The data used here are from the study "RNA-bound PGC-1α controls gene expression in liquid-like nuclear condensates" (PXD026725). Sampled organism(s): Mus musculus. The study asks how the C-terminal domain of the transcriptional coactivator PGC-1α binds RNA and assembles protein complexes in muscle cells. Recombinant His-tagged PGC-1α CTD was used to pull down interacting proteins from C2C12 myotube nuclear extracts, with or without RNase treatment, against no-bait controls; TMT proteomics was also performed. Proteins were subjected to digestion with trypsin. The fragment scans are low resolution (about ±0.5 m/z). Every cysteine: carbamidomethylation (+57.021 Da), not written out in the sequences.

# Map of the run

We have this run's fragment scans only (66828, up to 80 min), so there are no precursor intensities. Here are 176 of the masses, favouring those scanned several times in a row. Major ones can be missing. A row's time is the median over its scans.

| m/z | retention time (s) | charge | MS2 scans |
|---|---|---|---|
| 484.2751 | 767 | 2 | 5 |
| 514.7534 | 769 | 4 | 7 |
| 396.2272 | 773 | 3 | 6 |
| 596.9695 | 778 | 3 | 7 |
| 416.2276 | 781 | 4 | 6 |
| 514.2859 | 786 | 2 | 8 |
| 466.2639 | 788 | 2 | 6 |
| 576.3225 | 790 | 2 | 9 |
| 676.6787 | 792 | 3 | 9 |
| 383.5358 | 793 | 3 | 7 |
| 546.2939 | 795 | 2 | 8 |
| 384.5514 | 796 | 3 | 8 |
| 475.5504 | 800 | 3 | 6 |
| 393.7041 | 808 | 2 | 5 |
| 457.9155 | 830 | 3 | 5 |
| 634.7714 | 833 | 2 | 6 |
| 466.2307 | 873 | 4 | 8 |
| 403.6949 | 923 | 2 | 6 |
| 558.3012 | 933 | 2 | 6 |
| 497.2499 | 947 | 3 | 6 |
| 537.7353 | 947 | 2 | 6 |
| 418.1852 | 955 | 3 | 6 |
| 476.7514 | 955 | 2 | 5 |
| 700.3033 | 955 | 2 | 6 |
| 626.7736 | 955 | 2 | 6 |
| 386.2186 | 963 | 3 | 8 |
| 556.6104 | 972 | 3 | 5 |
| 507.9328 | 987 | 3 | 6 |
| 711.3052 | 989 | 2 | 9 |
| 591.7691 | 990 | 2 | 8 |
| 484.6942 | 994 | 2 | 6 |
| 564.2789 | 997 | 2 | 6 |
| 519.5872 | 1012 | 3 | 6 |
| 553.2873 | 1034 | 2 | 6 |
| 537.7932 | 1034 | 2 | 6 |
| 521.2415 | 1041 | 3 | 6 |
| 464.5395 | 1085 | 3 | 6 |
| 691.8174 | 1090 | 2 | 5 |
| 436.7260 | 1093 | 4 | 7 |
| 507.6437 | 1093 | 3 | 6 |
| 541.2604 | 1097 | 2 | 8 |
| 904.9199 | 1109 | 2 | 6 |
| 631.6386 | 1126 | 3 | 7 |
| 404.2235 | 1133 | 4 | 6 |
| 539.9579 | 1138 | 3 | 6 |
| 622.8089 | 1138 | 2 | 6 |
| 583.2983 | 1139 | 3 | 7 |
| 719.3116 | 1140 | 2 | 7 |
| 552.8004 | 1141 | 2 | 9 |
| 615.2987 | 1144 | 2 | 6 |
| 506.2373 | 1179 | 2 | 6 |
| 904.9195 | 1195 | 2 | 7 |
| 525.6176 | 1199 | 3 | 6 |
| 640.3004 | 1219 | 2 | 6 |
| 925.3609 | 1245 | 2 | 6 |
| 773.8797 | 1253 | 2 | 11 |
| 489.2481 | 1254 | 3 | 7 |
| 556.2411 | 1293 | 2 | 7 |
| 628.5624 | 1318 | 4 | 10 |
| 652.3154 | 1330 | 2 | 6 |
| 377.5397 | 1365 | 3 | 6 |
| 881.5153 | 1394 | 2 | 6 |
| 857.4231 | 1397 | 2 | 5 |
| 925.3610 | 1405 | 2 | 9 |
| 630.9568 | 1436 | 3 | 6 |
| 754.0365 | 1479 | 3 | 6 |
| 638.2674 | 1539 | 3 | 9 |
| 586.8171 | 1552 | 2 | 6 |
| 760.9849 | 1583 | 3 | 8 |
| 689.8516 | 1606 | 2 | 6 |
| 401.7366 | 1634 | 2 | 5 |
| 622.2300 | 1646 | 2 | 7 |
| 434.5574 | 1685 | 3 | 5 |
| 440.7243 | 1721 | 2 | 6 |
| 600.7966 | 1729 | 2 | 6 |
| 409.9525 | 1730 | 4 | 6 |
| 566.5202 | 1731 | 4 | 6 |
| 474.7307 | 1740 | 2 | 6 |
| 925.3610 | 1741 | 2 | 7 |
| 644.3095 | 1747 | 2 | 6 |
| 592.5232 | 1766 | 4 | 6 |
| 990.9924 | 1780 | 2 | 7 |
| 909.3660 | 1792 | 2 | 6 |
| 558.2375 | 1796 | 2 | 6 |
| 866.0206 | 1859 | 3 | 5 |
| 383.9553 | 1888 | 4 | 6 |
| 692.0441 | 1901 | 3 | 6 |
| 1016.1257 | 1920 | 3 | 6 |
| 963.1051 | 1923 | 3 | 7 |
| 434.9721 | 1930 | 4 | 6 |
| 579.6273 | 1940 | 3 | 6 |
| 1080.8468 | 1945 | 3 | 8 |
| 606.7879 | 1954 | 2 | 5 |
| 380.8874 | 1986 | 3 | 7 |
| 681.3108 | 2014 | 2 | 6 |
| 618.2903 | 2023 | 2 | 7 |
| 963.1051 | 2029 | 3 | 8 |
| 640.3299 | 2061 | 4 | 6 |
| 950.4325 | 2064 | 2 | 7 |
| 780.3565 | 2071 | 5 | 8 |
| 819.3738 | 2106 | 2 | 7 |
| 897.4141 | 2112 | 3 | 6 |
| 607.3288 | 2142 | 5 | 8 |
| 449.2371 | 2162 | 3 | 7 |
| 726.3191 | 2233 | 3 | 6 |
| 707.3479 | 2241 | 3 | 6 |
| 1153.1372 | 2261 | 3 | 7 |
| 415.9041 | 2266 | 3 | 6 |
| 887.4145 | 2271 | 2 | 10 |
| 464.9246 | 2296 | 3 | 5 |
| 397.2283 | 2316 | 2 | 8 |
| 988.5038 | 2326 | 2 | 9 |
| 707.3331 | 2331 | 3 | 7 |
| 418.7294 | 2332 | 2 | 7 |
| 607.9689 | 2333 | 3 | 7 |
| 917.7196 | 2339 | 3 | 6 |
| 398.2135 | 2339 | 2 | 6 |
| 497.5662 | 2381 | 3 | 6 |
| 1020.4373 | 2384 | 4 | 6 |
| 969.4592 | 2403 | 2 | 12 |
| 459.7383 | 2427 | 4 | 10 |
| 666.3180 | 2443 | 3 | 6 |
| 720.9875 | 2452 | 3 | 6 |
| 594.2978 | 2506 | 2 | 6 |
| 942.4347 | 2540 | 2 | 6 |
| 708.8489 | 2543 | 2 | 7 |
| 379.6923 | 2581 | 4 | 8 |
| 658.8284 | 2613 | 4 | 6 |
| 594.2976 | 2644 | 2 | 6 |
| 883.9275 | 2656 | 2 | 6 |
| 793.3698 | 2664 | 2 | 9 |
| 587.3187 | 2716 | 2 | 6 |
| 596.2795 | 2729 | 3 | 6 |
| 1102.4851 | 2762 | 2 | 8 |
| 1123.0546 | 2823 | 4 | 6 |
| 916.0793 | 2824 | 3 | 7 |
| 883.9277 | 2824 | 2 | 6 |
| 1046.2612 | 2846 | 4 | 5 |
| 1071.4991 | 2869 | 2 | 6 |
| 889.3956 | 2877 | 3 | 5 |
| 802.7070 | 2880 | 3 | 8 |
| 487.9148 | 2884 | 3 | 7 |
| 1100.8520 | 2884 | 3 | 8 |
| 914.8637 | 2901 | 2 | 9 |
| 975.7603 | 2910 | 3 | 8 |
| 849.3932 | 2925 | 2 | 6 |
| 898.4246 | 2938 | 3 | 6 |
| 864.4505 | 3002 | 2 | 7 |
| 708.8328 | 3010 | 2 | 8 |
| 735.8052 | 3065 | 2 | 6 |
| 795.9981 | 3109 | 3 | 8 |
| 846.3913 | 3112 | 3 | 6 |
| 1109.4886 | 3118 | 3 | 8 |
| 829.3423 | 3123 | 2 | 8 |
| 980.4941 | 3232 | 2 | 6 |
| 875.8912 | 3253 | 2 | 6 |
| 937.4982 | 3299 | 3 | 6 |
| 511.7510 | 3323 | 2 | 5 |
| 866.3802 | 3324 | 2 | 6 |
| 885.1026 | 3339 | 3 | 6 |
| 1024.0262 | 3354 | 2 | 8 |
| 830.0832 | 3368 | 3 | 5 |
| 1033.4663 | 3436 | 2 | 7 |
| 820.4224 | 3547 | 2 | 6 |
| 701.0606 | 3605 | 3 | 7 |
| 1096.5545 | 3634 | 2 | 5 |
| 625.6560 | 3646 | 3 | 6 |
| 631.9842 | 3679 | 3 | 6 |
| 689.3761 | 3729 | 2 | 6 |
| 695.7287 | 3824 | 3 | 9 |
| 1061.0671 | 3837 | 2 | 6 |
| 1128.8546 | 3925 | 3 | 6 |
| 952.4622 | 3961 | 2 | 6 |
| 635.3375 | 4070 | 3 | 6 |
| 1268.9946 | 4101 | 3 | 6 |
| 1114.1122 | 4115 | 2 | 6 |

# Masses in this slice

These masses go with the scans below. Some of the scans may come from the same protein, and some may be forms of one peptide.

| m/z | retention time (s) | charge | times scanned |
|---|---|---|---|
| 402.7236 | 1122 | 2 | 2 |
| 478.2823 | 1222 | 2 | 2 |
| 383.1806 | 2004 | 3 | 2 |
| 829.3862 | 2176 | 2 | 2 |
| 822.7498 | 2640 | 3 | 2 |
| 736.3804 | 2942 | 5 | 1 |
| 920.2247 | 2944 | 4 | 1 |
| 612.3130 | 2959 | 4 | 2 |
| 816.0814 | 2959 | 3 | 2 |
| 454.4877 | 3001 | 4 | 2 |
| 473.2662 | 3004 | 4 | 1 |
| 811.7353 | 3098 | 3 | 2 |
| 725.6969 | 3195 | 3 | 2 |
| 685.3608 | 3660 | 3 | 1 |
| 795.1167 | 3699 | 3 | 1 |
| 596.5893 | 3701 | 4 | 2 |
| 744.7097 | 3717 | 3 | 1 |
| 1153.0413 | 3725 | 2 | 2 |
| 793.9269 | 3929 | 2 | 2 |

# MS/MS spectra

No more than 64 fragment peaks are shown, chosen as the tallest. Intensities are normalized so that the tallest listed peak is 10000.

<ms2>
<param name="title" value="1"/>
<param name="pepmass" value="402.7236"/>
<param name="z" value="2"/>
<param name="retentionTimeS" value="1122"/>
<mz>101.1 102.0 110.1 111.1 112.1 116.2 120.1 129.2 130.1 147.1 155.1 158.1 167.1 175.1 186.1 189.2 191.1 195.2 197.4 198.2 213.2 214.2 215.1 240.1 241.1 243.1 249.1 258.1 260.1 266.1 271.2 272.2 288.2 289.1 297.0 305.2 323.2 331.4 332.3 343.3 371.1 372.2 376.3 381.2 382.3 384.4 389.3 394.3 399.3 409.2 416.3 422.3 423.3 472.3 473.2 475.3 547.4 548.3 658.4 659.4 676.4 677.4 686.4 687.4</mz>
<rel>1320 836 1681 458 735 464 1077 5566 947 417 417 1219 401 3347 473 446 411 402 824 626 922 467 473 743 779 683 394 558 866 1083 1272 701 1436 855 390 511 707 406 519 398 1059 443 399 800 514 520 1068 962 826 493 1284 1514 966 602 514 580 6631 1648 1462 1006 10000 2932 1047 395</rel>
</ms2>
Putative IDs: {"QEISSLK": "very weak", "GMAEKLR": "very weak", "AGMRELK": "very weak"}
Identified fragments under the best match:
mz,ion
101.1,a1
129.2,y1-H2O
147.1,y1
240.1,b2-H2O
241.1,b2-NH3
258.1,b2
260.1,y2
371.1,b3
547.4,y5
548.3,y5 isotope
658.4,b6
676.4,y6
677.4,y6 isotope

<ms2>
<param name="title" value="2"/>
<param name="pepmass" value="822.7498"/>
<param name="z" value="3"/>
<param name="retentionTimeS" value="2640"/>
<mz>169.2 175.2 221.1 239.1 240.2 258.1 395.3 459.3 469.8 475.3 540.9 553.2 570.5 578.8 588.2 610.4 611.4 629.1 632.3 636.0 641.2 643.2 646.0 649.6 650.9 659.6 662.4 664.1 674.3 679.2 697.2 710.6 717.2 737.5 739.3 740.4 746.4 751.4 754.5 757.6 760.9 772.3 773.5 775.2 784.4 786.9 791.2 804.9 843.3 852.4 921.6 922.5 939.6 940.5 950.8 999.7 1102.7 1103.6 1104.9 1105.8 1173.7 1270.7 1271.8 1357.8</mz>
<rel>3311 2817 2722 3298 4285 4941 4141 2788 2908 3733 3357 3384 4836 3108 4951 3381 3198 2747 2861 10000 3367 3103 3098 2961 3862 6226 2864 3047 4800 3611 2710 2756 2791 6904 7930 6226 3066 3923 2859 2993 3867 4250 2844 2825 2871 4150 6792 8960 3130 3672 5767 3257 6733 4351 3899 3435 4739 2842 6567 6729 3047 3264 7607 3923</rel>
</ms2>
Putative IDs: {"EQPPAEGASEISPASQDLAIKEAK": "strong"}
Identified fragments:
mz,ion
258.1,b2
475.3,y4
588.2,y5
636.0,y12^2+
659.6,y6
754.5,y7-H2O
772.3,y7
1102.7,y10
1103.6,y10 isotope
1104.9,y22^2+
1173.7,y11
1270.7,y12
1357.8,y13

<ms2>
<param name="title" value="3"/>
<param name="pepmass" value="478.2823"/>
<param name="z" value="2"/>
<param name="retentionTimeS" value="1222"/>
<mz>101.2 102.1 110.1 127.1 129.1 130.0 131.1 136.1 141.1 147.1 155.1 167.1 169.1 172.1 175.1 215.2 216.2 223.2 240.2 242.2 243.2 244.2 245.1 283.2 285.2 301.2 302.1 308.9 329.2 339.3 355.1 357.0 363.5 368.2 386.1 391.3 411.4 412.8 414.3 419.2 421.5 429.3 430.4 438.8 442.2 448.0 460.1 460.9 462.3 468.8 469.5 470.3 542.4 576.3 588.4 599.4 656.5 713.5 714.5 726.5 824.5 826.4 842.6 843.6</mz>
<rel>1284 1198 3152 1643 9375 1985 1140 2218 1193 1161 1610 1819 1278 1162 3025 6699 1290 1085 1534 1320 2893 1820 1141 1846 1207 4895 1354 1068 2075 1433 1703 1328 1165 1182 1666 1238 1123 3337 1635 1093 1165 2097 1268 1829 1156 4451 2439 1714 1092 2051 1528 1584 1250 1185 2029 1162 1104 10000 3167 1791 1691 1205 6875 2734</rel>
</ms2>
Putative IDs: {"IEGNLKGPK": "very strong"}
Identified fragments:
mz,ion
129.1,y1-H2O
147.1,y1
215.2,a2
243.2,b2
244.2,y2
283.2,y3-H2O or b3-NH3
301.2,y3
429.3,y4
469.5,parent-H2O^2+
542.4,y5
656.5,y6
713.5,y7
714.5,y7 isotope
824.5,y8-H2O
842.6,y8
843.6,y8 isotope

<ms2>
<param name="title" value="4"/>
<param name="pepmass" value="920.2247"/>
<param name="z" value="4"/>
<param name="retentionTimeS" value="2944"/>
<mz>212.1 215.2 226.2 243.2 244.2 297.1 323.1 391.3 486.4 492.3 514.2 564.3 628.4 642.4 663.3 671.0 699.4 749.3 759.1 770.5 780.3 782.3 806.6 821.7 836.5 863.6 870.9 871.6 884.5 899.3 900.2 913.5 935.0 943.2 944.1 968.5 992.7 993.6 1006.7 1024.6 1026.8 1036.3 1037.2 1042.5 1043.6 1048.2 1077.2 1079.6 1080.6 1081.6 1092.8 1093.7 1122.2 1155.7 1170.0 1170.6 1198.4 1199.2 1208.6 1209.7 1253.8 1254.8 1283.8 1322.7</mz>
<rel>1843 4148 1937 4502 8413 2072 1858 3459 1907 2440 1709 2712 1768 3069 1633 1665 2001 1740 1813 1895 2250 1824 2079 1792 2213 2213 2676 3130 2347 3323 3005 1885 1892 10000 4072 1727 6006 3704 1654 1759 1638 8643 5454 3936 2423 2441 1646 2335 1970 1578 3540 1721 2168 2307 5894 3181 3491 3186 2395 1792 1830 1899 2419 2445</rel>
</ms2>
Putative IDs: {"IEGDVKGGQTGLQGPGLSVSGPQGHLESESGKVTFPK": "very strong"}
Identified fragments:
mz,ion
215.2,a2
226.2,y2-H2O or b2-NH3
243.2,b2
244.2,y2
391.3,y3
492.3,y4
514.2,b5
642.4,b6
671.0,b14^2+
699.4,b7
863.6,y8
884.5,b9
943.2,y18^2+
968.5,b10-NH3 or b30^3+
992.7,y19^2+ or y9
1036.3,y20^2+
1042.5,b11
1043.6,b11 isotope
1079.6,y10
1080.6,y10 isotope
1092.8,y21^2+
1155.7,b12
1170.0,y23^2+
1198.4,y24^2+
1208.6,y11
1209.7,y11 isotope
1283.8,b13
1322.7,b14-H2O

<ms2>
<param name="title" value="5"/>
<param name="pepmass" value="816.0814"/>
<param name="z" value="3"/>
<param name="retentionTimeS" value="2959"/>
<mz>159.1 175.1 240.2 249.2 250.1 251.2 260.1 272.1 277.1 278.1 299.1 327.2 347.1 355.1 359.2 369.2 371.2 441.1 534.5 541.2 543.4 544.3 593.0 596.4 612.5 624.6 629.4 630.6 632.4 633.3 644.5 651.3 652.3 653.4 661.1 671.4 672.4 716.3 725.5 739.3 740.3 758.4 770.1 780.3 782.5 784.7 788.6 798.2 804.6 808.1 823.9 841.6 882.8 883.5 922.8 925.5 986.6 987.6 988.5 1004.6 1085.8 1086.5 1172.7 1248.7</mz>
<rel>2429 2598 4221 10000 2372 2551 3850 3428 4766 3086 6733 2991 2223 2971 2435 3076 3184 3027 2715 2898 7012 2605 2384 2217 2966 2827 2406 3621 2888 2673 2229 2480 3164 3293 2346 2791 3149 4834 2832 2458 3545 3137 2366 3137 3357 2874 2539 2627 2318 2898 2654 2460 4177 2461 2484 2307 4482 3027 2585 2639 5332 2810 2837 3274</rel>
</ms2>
Putative IDs: {"IYYYNADDKQSVWEKPSVLK": "very strong"}
Identified fragments:
mz,ion
159.1,imm(W)
249.2,a2
260.1,y2
277.1,b2
359.2,y3
543.4,y5
544.3,y5 isotope
651.3,y11^2+
671.4,y6
672.4,b11-H2O^2+
823.9,b13^2+
922.8,y16^2+
986.6,y8
987.6,y8 isotope
1085.8,y18^2+ or y9
1172.7,y10

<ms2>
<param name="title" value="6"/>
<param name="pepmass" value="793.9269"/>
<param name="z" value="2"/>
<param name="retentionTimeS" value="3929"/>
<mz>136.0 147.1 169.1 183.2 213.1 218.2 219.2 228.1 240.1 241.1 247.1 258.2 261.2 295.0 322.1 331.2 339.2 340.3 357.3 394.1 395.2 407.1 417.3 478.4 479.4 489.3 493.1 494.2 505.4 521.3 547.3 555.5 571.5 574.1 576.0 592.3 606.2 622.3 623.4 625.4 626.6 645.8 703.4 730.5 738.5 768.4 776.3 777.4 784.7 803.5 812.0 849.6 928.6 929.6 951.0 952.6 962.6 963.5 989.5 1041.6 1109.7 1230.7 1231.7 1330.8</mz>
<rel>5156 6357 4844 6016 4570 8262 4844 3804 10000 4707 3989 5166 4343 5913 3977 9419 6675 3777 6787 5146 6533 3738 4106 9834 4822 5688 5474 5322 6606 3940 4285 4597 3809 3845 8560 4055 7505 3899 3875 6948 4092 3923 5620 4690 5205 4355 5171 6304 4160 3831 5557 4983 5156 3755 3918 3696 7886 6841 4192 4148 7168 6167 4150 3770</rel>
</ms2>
Putative IDs: {"KEVYDDVLFFLAK": "very strong"}
Identified fragments:
mz,ion
136.0,imm(Y)
147.1,y1
218.2,y2
258.2,b2
331.2,y3
339.2,b3-H2O
357.3,b3
478.4,y4
625.4,y5
738.5,y6
952.6,y8
962.6,b8
1109.7,b9
1230.7,y10
1231.7,y10 isotope

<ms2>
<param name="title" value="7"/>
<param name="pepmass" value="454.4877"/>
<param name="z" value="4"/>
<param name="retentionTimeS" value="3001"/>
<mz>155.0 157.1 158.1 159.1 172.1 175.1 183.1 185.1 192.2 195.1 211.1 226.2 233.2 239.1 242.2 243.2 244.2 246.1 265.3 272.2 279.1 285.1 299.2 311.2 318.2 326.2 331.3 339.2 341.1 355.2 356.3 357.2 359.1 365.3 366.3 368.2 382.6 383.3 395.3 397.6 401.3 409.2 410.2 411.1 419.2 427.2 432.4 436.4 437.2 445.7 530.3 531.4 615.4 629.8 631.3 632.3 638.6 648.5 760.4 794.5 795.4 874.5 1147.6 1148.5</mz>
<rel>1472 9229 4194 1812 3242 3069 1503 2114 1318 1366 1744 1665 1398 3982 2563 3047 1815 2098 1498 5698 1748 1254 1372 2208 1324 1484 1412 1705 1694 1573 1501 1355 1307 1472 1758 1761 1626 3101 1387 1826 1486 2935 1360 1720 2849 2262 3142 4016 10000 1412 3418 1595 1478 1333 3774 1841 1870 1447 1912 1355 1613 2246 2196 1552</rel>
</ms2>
Putative IDs: {"AIGNALKSWNETFHAR": "very strong"}
Identified fragments:
mz,ion
157.1,a2 or y1-H2O
159.1,imm(W)
175.1,y1
185.1,b2
192.2,y3^2+
242.2,b3
246.1,y2
339.2,b4-NH3
366.3,y3-NH3
383.3,y3
409.2,b5-H2O
427.2,b5
530.3,y4
531.4,y4 isotope
631.3,y5
632.3,y5 isotope
638.6,y10^2+
760.4,y6
874.5,y7
1147.6,y9
1148.5,y9 isotope

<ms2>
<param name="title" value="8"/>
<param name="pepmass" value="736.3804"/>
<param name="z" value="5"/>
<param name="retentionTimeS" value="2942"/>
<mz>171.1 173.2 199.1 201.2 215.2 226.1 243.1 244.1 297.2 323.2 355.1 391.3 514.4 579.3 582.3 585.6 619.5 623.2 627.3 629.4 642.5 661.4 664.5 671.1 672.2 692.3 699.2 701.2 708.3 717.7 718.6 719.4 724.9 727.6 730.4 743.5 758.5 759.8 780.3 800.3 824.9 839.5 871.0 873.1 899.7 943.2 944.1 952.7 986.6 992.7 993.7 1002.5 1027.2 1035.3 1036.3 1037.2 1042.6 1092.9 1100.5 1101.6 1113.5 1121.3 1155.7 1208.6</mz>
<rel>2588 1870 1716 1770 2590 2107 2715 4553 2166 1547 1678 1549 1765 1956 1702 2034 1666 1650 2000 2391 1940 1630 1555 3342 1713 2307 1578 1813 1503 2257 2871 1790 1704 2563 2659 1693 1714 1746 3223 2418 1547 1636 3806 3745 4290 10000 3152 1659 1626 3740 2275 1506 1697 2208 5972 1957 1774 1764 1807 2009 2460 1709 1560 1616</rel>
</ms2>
The same neutral mass as scan 4, in a different charge state and at about the same time. Recurring here: scan 4's b12, b14^2+, y2, y3, y11, y18^2+, y20^2+ and y21^2+.
Putative IDs: {"IEGDVKGGQTGLQGPGLSVSGPQGHLESESGKVTFPK": "very strong"}
Identified fragments:
mz,ion
215.2,a2
243.1,b2
244.1,y2
391.3,y3
514.4,b5
642.5,b6 or b13^2+
661.4,y12^2+
671.1,b14^2+
758.5,y14^2+ or y7-H2O
780.3,y23^3+
871.0,y16^2+
899.7,y17^2+
943.2,y18^2+
992.7,y19^2+ or y9
1036.3,y20^2+
1042.6,b11
1092.9,y21^2+
1101.6,b24-H2O^2+
1121.3,y22^2+
1155.7,b12
1208.6,y11

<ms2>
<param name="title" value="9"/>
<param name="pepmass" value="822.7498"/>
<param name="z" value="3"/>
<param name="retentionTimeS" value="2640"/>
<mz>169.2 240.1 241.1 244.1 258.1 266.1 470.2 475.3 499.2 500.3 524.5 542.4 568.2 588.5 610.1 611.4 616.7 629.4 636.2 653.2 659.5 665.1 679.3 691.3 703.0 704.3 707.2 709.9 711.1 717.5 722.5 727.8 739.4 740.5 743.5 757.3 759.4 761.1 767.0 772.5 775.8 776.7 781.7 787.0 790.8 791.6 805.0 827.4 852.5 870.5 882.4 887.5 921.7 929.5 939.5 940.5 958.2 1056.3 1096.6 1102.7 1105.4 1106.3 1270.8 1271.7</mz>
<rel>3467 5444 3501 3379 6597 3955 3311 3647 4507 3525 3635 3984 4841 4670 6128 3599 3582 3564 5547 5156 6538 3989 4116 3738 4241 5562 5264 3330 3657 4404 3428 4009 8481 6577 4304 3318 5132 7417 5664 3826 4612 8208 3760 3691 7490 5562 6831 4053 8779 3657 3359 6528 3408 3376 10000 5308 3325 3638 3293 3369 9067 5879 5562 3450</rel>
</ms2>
The same precursor as scan 2 and at about the same time. The peaks in common include that scan's y4, y5, y6, y7, y10, y12, y12^2+ and y22^2+.
Putative IDs: {"EQPPAEGASEISPASQDLAIKEAK": "strong"}
Identified fragments:
mz,ion
258.1,b2
475.3,y4
588.5,y5
636.2,y12^2+
659.5,y6
679.3,y13^2+
772.5,y7
790.8,b16^2+
887.5,y8
1102.7,y10
1105.4,y22^2+
1270.8,y12
1271.7,y12 isotope

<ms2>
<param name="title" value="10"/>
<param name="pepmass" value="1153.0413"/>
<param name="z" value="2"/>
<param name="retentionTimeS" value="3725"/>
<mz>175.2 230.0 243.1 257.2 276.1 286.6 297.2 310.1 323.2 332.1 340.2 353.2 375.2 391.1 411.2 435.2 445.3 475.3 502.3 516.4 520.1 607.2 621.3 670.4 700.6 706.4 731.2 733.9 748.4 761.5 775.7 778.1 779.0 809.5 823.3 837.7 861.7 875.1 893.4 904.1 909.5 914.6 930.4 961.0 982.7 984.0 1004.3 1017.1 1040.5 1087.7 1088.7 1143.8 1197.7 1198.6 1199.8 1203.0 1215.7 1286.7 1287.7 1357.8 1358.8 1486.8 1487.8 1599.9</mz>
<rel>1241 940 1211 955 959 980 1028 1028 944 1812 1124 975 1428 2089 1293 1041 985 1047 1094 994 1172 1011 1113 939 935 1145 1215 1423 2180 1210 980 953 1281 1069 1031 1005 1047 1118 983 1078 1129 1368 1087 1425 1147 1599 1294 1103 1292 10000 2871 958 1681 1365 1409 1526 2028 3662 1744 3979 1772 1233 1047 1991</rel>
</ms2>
Putative IDs: {"SEDCDVLEAAQPLEQGFLQR": "very strong"}
Identified fragments:
mz,ion
175.2,y1
332.1,b3
607.2,b5
748.4,y6
930.4,b8-H2O
1087.7,y9
1088.7,y9 isotope
1197.7,y10-H2O
1198.6,y10-H2O isotope
1215.7,y10
1286.7,y11
1287.7,y11 isotope
1357.8,y12
1358.8,y12 isotope
1486.8,y13
1487.8,y13 isotope
1599.9,y14

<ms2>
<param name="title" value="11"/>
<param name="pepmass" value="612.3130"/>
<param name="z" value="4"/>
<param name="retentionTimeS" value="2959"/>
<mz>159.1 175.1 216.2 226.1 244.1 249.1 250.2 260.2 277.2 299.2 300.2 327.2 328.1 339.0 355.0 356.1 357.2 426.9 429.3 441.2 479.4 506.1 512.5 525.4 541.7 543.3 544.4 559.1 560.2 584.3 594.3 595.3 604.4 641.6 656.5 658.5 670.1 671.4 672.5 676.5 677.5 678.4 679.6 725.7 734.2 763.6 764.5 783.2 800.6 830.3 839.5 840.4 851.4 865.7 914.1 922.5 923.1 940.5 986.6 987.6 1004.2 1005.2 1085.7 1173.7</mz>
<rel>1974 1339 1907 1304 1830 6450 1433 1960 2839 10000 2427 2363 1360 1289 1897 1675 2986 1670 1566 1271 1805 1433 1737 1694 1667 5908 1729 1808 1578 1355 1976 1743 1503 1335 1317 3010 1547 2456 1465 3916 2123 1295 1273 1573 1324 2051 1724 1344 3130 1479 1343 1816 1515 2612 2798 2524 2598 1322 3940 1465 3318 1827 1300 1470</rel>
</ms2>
The same neutral mass as scan 5, in a different charge state and at about the same time. Recurring here: scan 5's b2, y2, y5, y6, y8 and y16^2+.
Putative IDs: {"IYYYNADDKQSVWEKPSVLK": "very strong"}
Identified fragments:
mz,ion
159.1,imm(W)
249.1,a2
260.2,y2
277.2,b2
429.3,y4-NH3
543.3,y5
544.4,y5 isotope
671.4,y6
800.6,y7
830.3,y14^2+
865.7,y15^2+
922.5,y16^2+
986.6,y8
987.6,y8 isotope
1004.2,y17^2+
1085.7,y9 or y18^2+

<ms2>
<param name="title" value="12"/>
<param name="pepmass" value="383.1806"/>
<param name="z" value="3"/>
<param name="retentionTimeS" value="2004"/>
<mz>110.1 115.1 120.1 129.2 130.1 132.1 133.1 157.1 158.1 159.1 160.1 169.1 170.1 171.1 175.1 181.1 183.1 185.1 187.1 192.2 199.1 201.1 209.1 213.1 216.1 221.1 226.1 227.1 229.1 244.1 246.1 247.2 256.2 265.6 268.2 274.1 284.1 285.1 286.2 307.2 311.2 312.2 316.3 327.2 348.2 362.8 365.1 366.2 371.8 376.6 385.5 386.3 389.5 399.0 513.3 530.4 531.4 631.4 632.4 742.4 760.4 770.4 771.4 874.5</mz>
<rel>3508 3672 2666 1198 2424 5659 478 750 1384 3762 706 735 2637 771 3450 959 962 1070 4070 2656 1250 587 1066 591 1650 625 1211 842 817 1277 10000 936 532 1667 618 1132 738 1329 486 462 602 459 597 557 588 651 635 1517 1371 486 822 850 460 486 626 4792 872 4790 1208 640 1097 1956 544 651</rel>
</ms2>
Against scan 7, this peptide measures about 667.40 Da lighter. Shared peaks include scan 7's y1, y2, y3^2+, y4, y5, y6 and y7.
Putative IDs: {"SWNETFHAR": "very strong"}
Identified fragments:
mz,ion
110.1,imm(H)
120.1,imm(F)
157.1,y1-H2O
158.1,y1-NH3
159.1,imm(W)
175.1,y1
192.2,y3^2+
229.1,y2-NH3
246.1,y2
256.2,b2-H2O
265.6,y4^2+
274.1,b2
316.3,y5^2+
366.2,y3-NH3
371.8,y6-H2O^2+
513.3,y4-NH3
530.4,y4
531.4,y4 isotope
631.4,y5
632.4,y5 isotope
742.4,y6-H2O
760.4,y6
874.5,y7

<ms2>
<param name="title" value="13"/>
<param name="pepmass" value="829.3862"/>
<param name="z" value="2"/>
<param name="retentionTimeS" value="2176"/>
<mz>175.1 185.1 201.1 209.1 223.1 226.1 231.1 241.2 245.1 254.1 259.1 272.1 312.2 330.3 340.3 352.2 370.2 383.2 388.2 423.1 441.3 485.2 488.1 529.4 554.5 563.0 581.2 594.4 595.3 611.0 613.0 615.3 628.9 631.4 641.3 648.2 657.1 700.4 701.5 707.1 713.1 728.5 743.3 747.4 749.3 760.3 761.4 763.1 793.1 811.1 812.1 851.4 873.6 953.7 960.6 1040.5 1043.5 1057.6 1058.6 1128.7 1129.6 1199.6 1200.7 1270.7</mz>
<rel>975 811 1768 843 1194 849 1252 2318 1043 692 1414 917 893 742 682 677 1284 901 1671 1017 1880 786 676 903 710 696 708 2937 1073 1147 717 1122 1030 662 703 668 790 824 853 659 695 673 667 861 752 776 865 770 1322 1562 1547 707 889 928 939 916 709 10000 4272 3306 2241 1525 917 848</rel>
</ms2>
Putative IDs: {"EEEAAAPSLENEGVGR": "very strong"}
Identified fragments:
mz,ion
175.1,y1
231.1,a2
241.2,b2-H2O
259.1,b2
370.2,b3-H2O
388.2,y4 or b3
441.3,b4-H2O
529.4,y10^2+
631.4,y6
700.4,y14^2+
743.3,y7-NH3
760.3,y7
873.6,y8
960.6,y9
1040.5,y10-NH3
1057.6,y10
1058.6,y10 isotope
1128.7,y11
1129.6,y11 isotope
1199.6,y12
1200.7,y12 isotope
1270.7,y13

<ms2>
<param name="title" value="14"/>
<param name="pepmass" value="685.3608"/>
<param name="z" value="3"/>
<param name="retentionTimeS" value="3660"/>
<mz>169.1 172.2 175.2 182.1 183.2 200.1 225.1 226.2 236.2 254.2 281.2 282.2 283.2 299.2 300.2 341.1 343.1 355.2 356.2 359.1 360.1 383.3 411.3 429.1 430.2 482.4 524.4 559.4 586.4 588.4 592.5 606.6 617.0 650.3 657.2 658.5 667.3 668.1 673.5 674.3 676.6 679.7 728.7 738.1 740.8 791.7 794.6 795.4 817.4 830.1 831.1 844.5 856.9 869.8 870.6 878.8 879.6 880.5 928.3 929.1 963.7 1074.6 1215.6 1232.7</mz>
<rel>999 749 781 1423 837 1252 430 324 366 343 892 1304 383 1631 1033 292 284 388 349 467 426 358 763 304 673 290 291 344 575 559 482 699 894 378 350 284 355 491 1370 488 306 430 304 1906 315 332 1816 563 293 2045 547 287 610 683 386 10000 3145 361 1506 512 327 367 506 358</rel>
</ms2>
Putative IDs: {"QAVPALELGTAWEEVRER": "very strong"}
Identified fragments:
mz,ion
172.2,a2
175.2,y1
182.1,b2-H2O
200.1,b2
281.2,b3-H2O
282.2,b3-NH3
299.2,b3
559.4,y4
588.4,y9^2+
617.0,y10^2+
673.5,y11^2+
738.1,y12^2+
794.6,y13^2+
817.4,y6
830.1,y14^2+
878.8,y15^2+
928.3,y16^2+
1074.6,y8
1232.7,y10

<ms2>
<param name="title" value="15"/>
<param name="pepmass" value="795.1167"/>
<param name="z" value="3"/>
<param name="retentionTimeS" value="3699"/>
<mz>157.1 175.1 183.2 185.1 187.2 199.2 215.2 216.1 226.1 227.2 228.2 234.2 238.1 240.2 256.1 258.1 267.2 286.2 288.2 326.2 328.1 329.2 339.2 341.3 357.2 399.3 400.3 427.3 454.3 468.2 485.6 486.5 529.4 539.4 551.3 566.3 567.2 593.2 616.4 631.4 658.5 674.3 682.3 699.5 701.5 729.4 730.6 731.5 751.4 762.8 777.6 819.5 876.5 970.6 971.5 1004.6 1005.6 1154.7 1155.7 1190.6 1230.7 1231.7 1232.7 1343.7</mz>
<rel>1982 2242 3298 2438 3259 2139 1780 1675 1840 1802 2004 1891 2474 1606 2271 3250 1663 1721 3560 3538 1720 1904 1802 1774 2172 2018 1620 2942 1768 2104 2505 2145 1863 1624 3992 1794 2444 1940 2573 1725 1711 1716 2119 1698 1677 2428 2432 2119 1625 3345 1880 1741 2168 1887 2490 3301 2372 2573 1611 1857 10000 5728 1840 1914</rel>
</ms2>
Putative IDs: {"INKEQVSQLLPEKFAEQLIR": "very strong"}
Identified fragments:
mz,ion
157.1,y1-H2O
175.1,y1
228.2,b2
288.2,y2
339.2,b3-NH3
529.4,y4
658.5,y5
729.4,y6
876.5,y7
1004.6,y8
1005.6,y8 isotope
1230.7,y10
1231.7,y10 isotope
1343.7,y11

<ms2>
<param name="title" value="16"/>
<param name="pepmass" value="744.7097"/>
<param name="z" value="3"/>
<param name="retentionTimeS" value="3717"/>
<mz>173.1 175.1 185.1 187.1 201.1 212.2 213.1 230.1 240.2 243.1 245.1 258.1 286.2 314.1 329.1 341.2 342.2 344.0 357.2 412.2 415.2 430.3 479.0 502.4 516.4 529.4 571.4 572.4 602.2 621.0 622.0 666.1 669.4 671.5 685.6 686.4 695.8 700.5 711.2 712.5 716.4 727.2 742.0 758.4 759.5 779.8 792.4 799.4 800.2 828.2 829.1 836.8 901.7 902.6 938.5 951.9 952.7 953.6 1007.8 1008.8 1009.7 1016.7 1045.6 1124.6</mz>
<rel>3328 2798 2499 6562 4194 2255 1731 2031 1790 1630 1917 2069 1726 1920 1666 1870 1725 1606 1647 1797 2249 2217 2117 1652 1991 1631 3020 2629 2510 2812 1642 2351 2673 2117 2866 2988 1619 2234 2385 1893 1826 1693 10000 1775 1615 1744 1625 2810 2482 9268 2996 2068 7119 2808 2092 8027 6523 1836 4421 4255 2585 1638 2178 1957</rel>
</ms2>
Putative IDs: {"AEQTFGDLEVWAVVPERER via the M+1 peak": "very strong"}
Identified fragments:
mz,ion
173.1,a2
175.1,y1
201.1,b2
329.1,b3
412.2,b4-H2O
430.3,b4
571.4,y9^2+
621.0,y10^2+
669.4,y5-NH3
685.6,y11^2+
686.4,y5
742.0,y12^2+
799.4,y13^2+
828.2,y14^2+
901.7,y15^2+
938.5,y8-NH3
951.9,y16^2+

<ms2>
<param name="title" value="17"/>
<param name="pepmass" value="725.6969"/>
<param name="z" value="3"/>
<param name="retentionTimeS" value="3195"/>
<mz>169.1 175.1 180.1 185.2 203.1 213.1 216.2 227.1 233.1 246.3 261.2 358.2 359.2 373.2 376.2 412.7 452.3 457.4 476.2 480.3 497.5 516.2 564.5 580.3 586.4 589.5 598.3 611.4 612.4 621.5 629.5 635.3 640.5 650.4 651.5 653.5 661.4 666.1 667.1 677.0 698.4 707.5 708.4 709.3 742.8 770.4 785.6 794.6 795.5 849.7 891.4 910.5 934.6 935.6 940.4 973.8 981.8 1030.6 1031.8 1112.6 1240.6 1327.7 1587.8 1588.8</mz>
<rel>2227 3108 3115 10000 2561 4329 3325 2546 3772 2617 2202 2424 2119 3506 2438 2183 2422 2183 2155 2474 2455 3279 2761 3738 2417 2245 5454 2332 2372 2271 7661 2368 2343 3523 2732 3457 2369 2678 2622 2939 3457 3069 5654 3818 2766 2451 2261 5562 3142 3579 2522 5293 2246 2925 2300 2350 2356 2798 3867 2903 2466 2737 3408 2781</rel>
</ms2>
Putative IDs: {"IVCSQPYSKDSPYGLSFVK": "very strong"}
Identified fragments:
mz,ion
185.2,a2
213.1,b2
246.3,y2
373.2,b3
376.2,y3-NH3
480.3,y4
650.4,y6
785.6,y14-H2O^2+
794.6,y14^2+
910.5,y8
935.6,b8
981.8,y17^2+
1031.8,y18^2+
1112.6,y10
1240.6,y11
1327.7,y12
1587.8,y14
1588.8,y14 isotope

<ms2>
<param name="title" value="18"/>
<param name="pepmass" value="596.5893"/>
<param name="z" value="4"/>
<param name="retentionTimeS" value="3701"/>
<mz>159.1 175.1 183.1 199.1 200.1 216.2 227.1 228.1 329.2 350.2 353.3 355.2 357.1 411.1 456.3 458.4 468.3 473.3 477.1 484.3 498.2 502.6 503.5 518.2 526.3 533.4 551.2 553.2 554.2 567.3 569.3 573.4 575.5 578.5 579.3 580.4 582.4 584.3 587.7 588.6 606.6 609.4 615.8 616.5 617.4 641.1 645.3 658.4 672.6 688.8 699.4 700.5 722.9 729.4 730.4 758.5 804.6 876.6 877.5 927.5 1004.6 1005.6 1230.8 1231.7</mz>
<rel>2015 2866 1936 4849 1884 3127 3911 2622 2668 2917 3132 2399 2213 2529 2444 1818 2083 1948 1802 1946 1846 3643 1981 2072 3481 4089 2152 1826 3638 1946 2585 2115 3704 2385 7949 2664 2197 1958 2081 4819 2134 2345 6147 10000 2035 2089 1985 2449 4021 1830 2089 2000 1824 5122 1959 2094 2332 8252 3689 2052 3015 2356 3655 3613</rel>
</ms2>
Same neutral mass as scan 15, at another charge and at about the same time. Recurring here: scan 15's y1, y5, y6, y7, y8 and y10.
Putative IDs: {"INKEQVSQLLPEKFAEQLIR": "very strong"}
Identified fragments:
mz,ion
175.1,y1
411.1,y10^3+
468.3,b4-NH3
567.3,y9^2+
615.8,y10^2+
658.4,y5
672.6,y11^2+
729.4,y6
730.4,y6 isotope
876.6,y7
877.5,y7 isotope
927.5,b8
1004.6,y8
1005.6,y8 isotope
1230.8,y10

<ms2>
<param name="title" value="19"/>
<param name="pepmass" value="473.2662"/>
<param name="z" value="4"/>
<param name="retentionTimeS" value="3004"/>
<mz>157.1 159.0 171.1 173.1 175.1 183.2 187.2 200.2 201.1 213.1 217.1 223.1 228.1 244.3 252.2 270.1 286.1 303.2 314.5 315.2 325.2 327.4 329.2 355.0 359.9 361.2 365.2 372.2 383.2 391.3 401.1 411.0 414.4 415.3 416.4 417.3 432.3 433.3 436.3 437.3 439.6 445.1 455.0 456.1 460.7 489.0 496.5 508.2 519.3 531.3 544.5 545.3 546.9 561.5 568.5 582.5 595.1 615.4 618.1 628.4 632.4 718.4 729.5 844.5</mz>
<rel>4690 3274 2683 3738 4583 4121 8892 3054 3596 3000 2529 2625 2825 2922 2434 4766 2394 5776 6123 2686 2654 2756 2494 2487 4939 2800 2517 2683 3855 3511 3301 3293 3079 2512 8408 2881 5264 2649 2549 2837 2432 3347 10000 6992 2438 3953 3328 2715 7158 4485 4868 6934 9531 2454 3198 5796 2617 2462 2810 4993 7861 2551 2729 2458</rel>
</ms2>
Putative IDs: {"GDLKGSGLGLHGAVPDIGVK": "very strong"}
Identified fragments:
mz,ion
173.1,b2
228.1,y2-H2O
286.1,b3
303.2,y3
416.4,y4
417.3,y4 isotope
531.3,y5
546.9,b12^2+
615.4,b7
628.4,y6

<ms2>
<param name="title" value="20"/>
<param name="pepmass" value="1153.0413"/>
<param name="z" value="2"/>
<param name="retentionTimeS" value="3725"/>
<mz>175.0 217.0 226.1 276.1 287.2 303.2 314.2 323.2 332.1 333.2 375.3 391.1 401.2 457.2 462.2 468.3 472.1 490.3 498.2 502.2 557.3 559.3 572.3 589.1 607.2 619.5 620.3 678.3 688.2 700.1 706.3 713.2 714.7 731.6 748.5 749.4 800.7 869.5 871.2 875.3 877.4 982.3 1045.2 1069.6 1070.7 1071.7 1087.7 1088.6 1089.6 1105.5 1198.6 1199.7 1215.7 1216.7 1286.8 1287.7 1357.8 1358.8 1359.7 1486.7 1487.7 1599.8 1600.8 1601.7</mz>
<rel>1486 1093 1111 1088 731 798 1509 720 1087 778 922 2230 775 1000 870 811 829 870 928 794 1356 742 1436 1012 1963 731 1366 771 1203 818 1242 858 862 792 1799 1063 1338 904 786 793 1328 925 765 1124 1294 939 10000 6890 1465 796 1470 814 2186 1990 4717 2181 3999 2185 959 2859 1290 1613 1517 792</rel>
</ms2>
Same precursor as scan 10 and at about the same time. The peaks in common include scan 10's y1, y6, y9, y10, y11, y12, y13 and y14.
Putative IDs: {"SEDCDVLEAAQPLEQGFLQR": "very strong"}
Identified fragments:
mz,ion
175.0,y1
217.0,b2
303.2,y2
314.2,b3-H2O
332.1,b3
589.1,b5-H2O
607.2,b5
620.3,y5
678.3,a6
688.2,b6-H2O
706.3,b6
731.6,y6-NH3
748.5,y6
749.4,y6 isotope
800.7,y14^2+
877.4,y7
1045.2,y18^2+
1069.6,y9-H2O
1070.7,y9-NH3
1071.7,y9-NH3 isotope
1087.7,y9
1088.6,y9 isotope
1198.6,y10-NH3
1199.7,y10-NH3 isotope
1215.7,y10
1216.7,y10 isotope
1286.8,y11
1287.7,y11 isotope
1357.8,y12
1358.8,y12 isotope
1486.7,y13
1487.7,y13 isotope
1599.8,y14
1600.8,y14 isotope

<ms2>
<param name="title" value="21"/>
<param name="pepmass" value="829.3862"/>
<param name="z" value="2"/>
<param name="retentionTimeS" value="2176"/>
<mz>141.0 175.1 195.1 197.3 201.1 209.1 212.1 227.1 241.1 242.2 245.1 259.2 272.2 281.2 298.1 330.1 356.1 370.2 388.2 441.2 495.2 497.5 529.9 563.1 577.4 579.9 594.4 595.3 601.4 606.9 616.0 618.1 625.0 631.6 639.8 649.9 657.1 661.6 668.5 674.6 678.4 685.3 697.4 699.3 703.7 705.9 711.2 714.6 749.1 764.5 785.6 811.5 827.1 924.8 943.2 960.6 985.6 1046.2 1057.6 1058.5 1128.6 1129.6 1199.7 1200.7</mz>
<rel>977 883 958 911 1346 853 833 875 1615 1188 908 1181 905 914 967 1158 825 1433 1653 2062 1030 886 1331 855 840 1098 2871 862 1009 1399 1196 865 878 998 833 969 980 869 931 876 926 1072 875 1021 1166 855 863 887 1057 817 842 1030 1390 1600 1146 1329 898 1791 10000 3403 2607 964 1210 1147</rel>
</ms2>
Same precursor as scan 13 and at about the same time. Recurring here: that scan's b2, y1, y9, y10, y11 and y12.
Putative IDs: {"EEEAAAPSLENEGVGR": "very strong"}
Identified fragments:
mz,ion
175.1,y1
241.1,b2-H2O
259.2,b2
370.2,b3-H2O
388.2,b3 or y4
441.2,b4-H2O
601.4,b6
960.6,y9
1057.6,y10
1058.5,y10 isotope
1128.6,y11
1129.6,y11 isotope
1199.7,y12
1200.7,y12 isotope

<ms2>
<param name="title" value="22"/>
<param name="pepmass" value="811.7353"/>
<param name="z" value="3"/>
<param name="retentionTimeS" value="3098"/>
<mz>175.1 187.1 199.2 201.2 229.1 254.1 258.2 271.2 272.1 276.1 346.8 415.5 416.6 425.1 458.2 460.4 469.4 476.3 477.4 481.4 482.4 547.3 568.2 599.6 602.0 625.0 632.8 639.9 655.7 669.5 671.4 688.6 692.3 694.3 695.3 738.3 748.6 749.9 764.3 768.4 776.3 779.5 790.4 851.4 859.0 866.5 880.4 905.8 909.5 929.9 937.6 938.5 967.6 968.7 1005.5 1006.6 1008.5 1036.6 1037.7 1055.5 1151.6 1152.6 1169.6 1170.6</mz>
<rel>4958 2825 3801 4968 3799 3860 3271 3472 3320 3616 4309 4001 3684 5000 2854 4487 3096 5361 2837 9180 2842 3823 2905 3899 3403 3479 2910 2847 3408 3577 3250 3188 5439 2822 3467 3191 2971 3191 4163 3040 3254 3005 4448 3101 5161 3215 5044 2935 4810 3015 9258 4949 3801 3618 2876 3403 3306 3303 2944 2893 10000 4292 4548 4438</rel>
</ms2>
Putative IDs: {"NRPLPNSSAVDLDSSGEFASIEK": "very strong"}
Identified fragments:
mz,ion
271.2,b2
276.1,y2
346.8,b6^2+
458.2,y4-H2O
469.4,b9^2+
476.3,y4
481.4,b4
482.4,b4 isotope
547.3,y5
632.8,b12^2+ or y12-H2O^2+
692.3,b6
694.3,y6
779.5,b7
866.5,b8
880.4,y8
937.6,b9
938.5,b9 isotope
967.6,y9
1036.6,b10
1151.6,b11
1152.6,b11 isotope
1169.6,y11

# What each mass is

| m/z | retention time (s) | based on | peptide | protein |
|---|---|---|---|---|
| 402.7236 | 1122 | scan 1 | QEISSLK (only a guess) | - |
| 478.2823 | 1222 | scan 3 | IEGNLKGPK | Ahnak |
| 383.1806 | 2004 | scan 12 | SWNETFHAR | Atp5pd |
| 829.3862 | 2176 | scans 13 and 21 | EEEAAAPSLENEGVGR | Rreb1 |
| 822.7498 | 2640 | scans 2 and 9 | EQPPAEGASEISPASQDLAIKEAK | Rreb1 |
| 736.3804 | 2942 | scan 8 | IEGDVKGGQTGLQGPGLSVSGPQGHLESESGKVTFPK | Ahnak |
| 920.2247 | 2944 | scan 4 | IEGDVKGGQTGLQGPGLSVSGPQGHLESESGKVTFPK | Ahnak |
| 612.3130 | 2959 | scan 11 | IYYYNADDKQSVWEKPSVLK | Prpf40b |
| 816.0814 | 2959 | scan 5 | IYYYNADDKQSVWEKPSVLK | Prpf40b |
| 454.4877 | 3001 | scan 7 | AIGNALKSWNETFHAR | Atp5pd |
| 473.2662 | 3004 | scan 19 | GDLKGSGLGLHGAVPDIGVK | Ahnak |
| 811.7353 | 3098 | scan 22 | NRPLPNSSAVDLDSSGEFASIEK | Rreb1 |
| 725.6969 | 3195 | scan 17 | IVCSQPYSKDSPYGLSFVK | Xrcc1 |
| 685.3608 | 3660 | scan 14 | QAVPALELGTAWEEVRER | Prpf40b |
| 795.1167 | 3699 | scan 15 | INKEQVSQLLPEKFAEQLIR | Samhd1 |
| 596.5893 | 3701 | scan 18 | INKEQVSQLLPEKFAEQLIR | Samhd1 |
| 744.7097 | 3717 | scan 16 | AEQTFGDLEVWAVVPERER via the M+1 peak | Prpf40b |
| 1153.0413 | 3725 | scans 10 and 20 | SEDCDVLEAAQPLEQGFLQR | Prpf40b |
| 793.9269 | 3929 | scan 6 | KEVYDDVLFFLAK | Prpf40b |

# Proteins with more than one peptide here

- Scans 2, 9, 13, 21 and 22: 3 peptides of Ras-responsive element-binding protein 1 (Rreb1, Q3UH06). These scans cover residues 1166-1188, 1298-1321 and 1429-1444 of its 1700 residues.
- Scans 3, 4, 8 and 19: 3 peptides of AHNAK nucleoprotein (Ahnak, E9Q616). These scans cover residues 4935-4943, 5298-5317 and 5397-5433 of its 5656 residues.
- Scans 5, 6, 10, 11, 14, 16 and 20: 5 peptides of Pre-mRNA-processing factor 40 homolog B (Prpf40b, Q80W14). These scans cover residues 108-127, 223-242, 369-400 and 639-656 of its 870 residues.
- Scans 7 and 12: 2 peptides of ATP synthase peripheral stalk subunit d, mitochondrial (Atp5pd, Q9DCX2). These scans cover residues 26-41 of its 161 residues.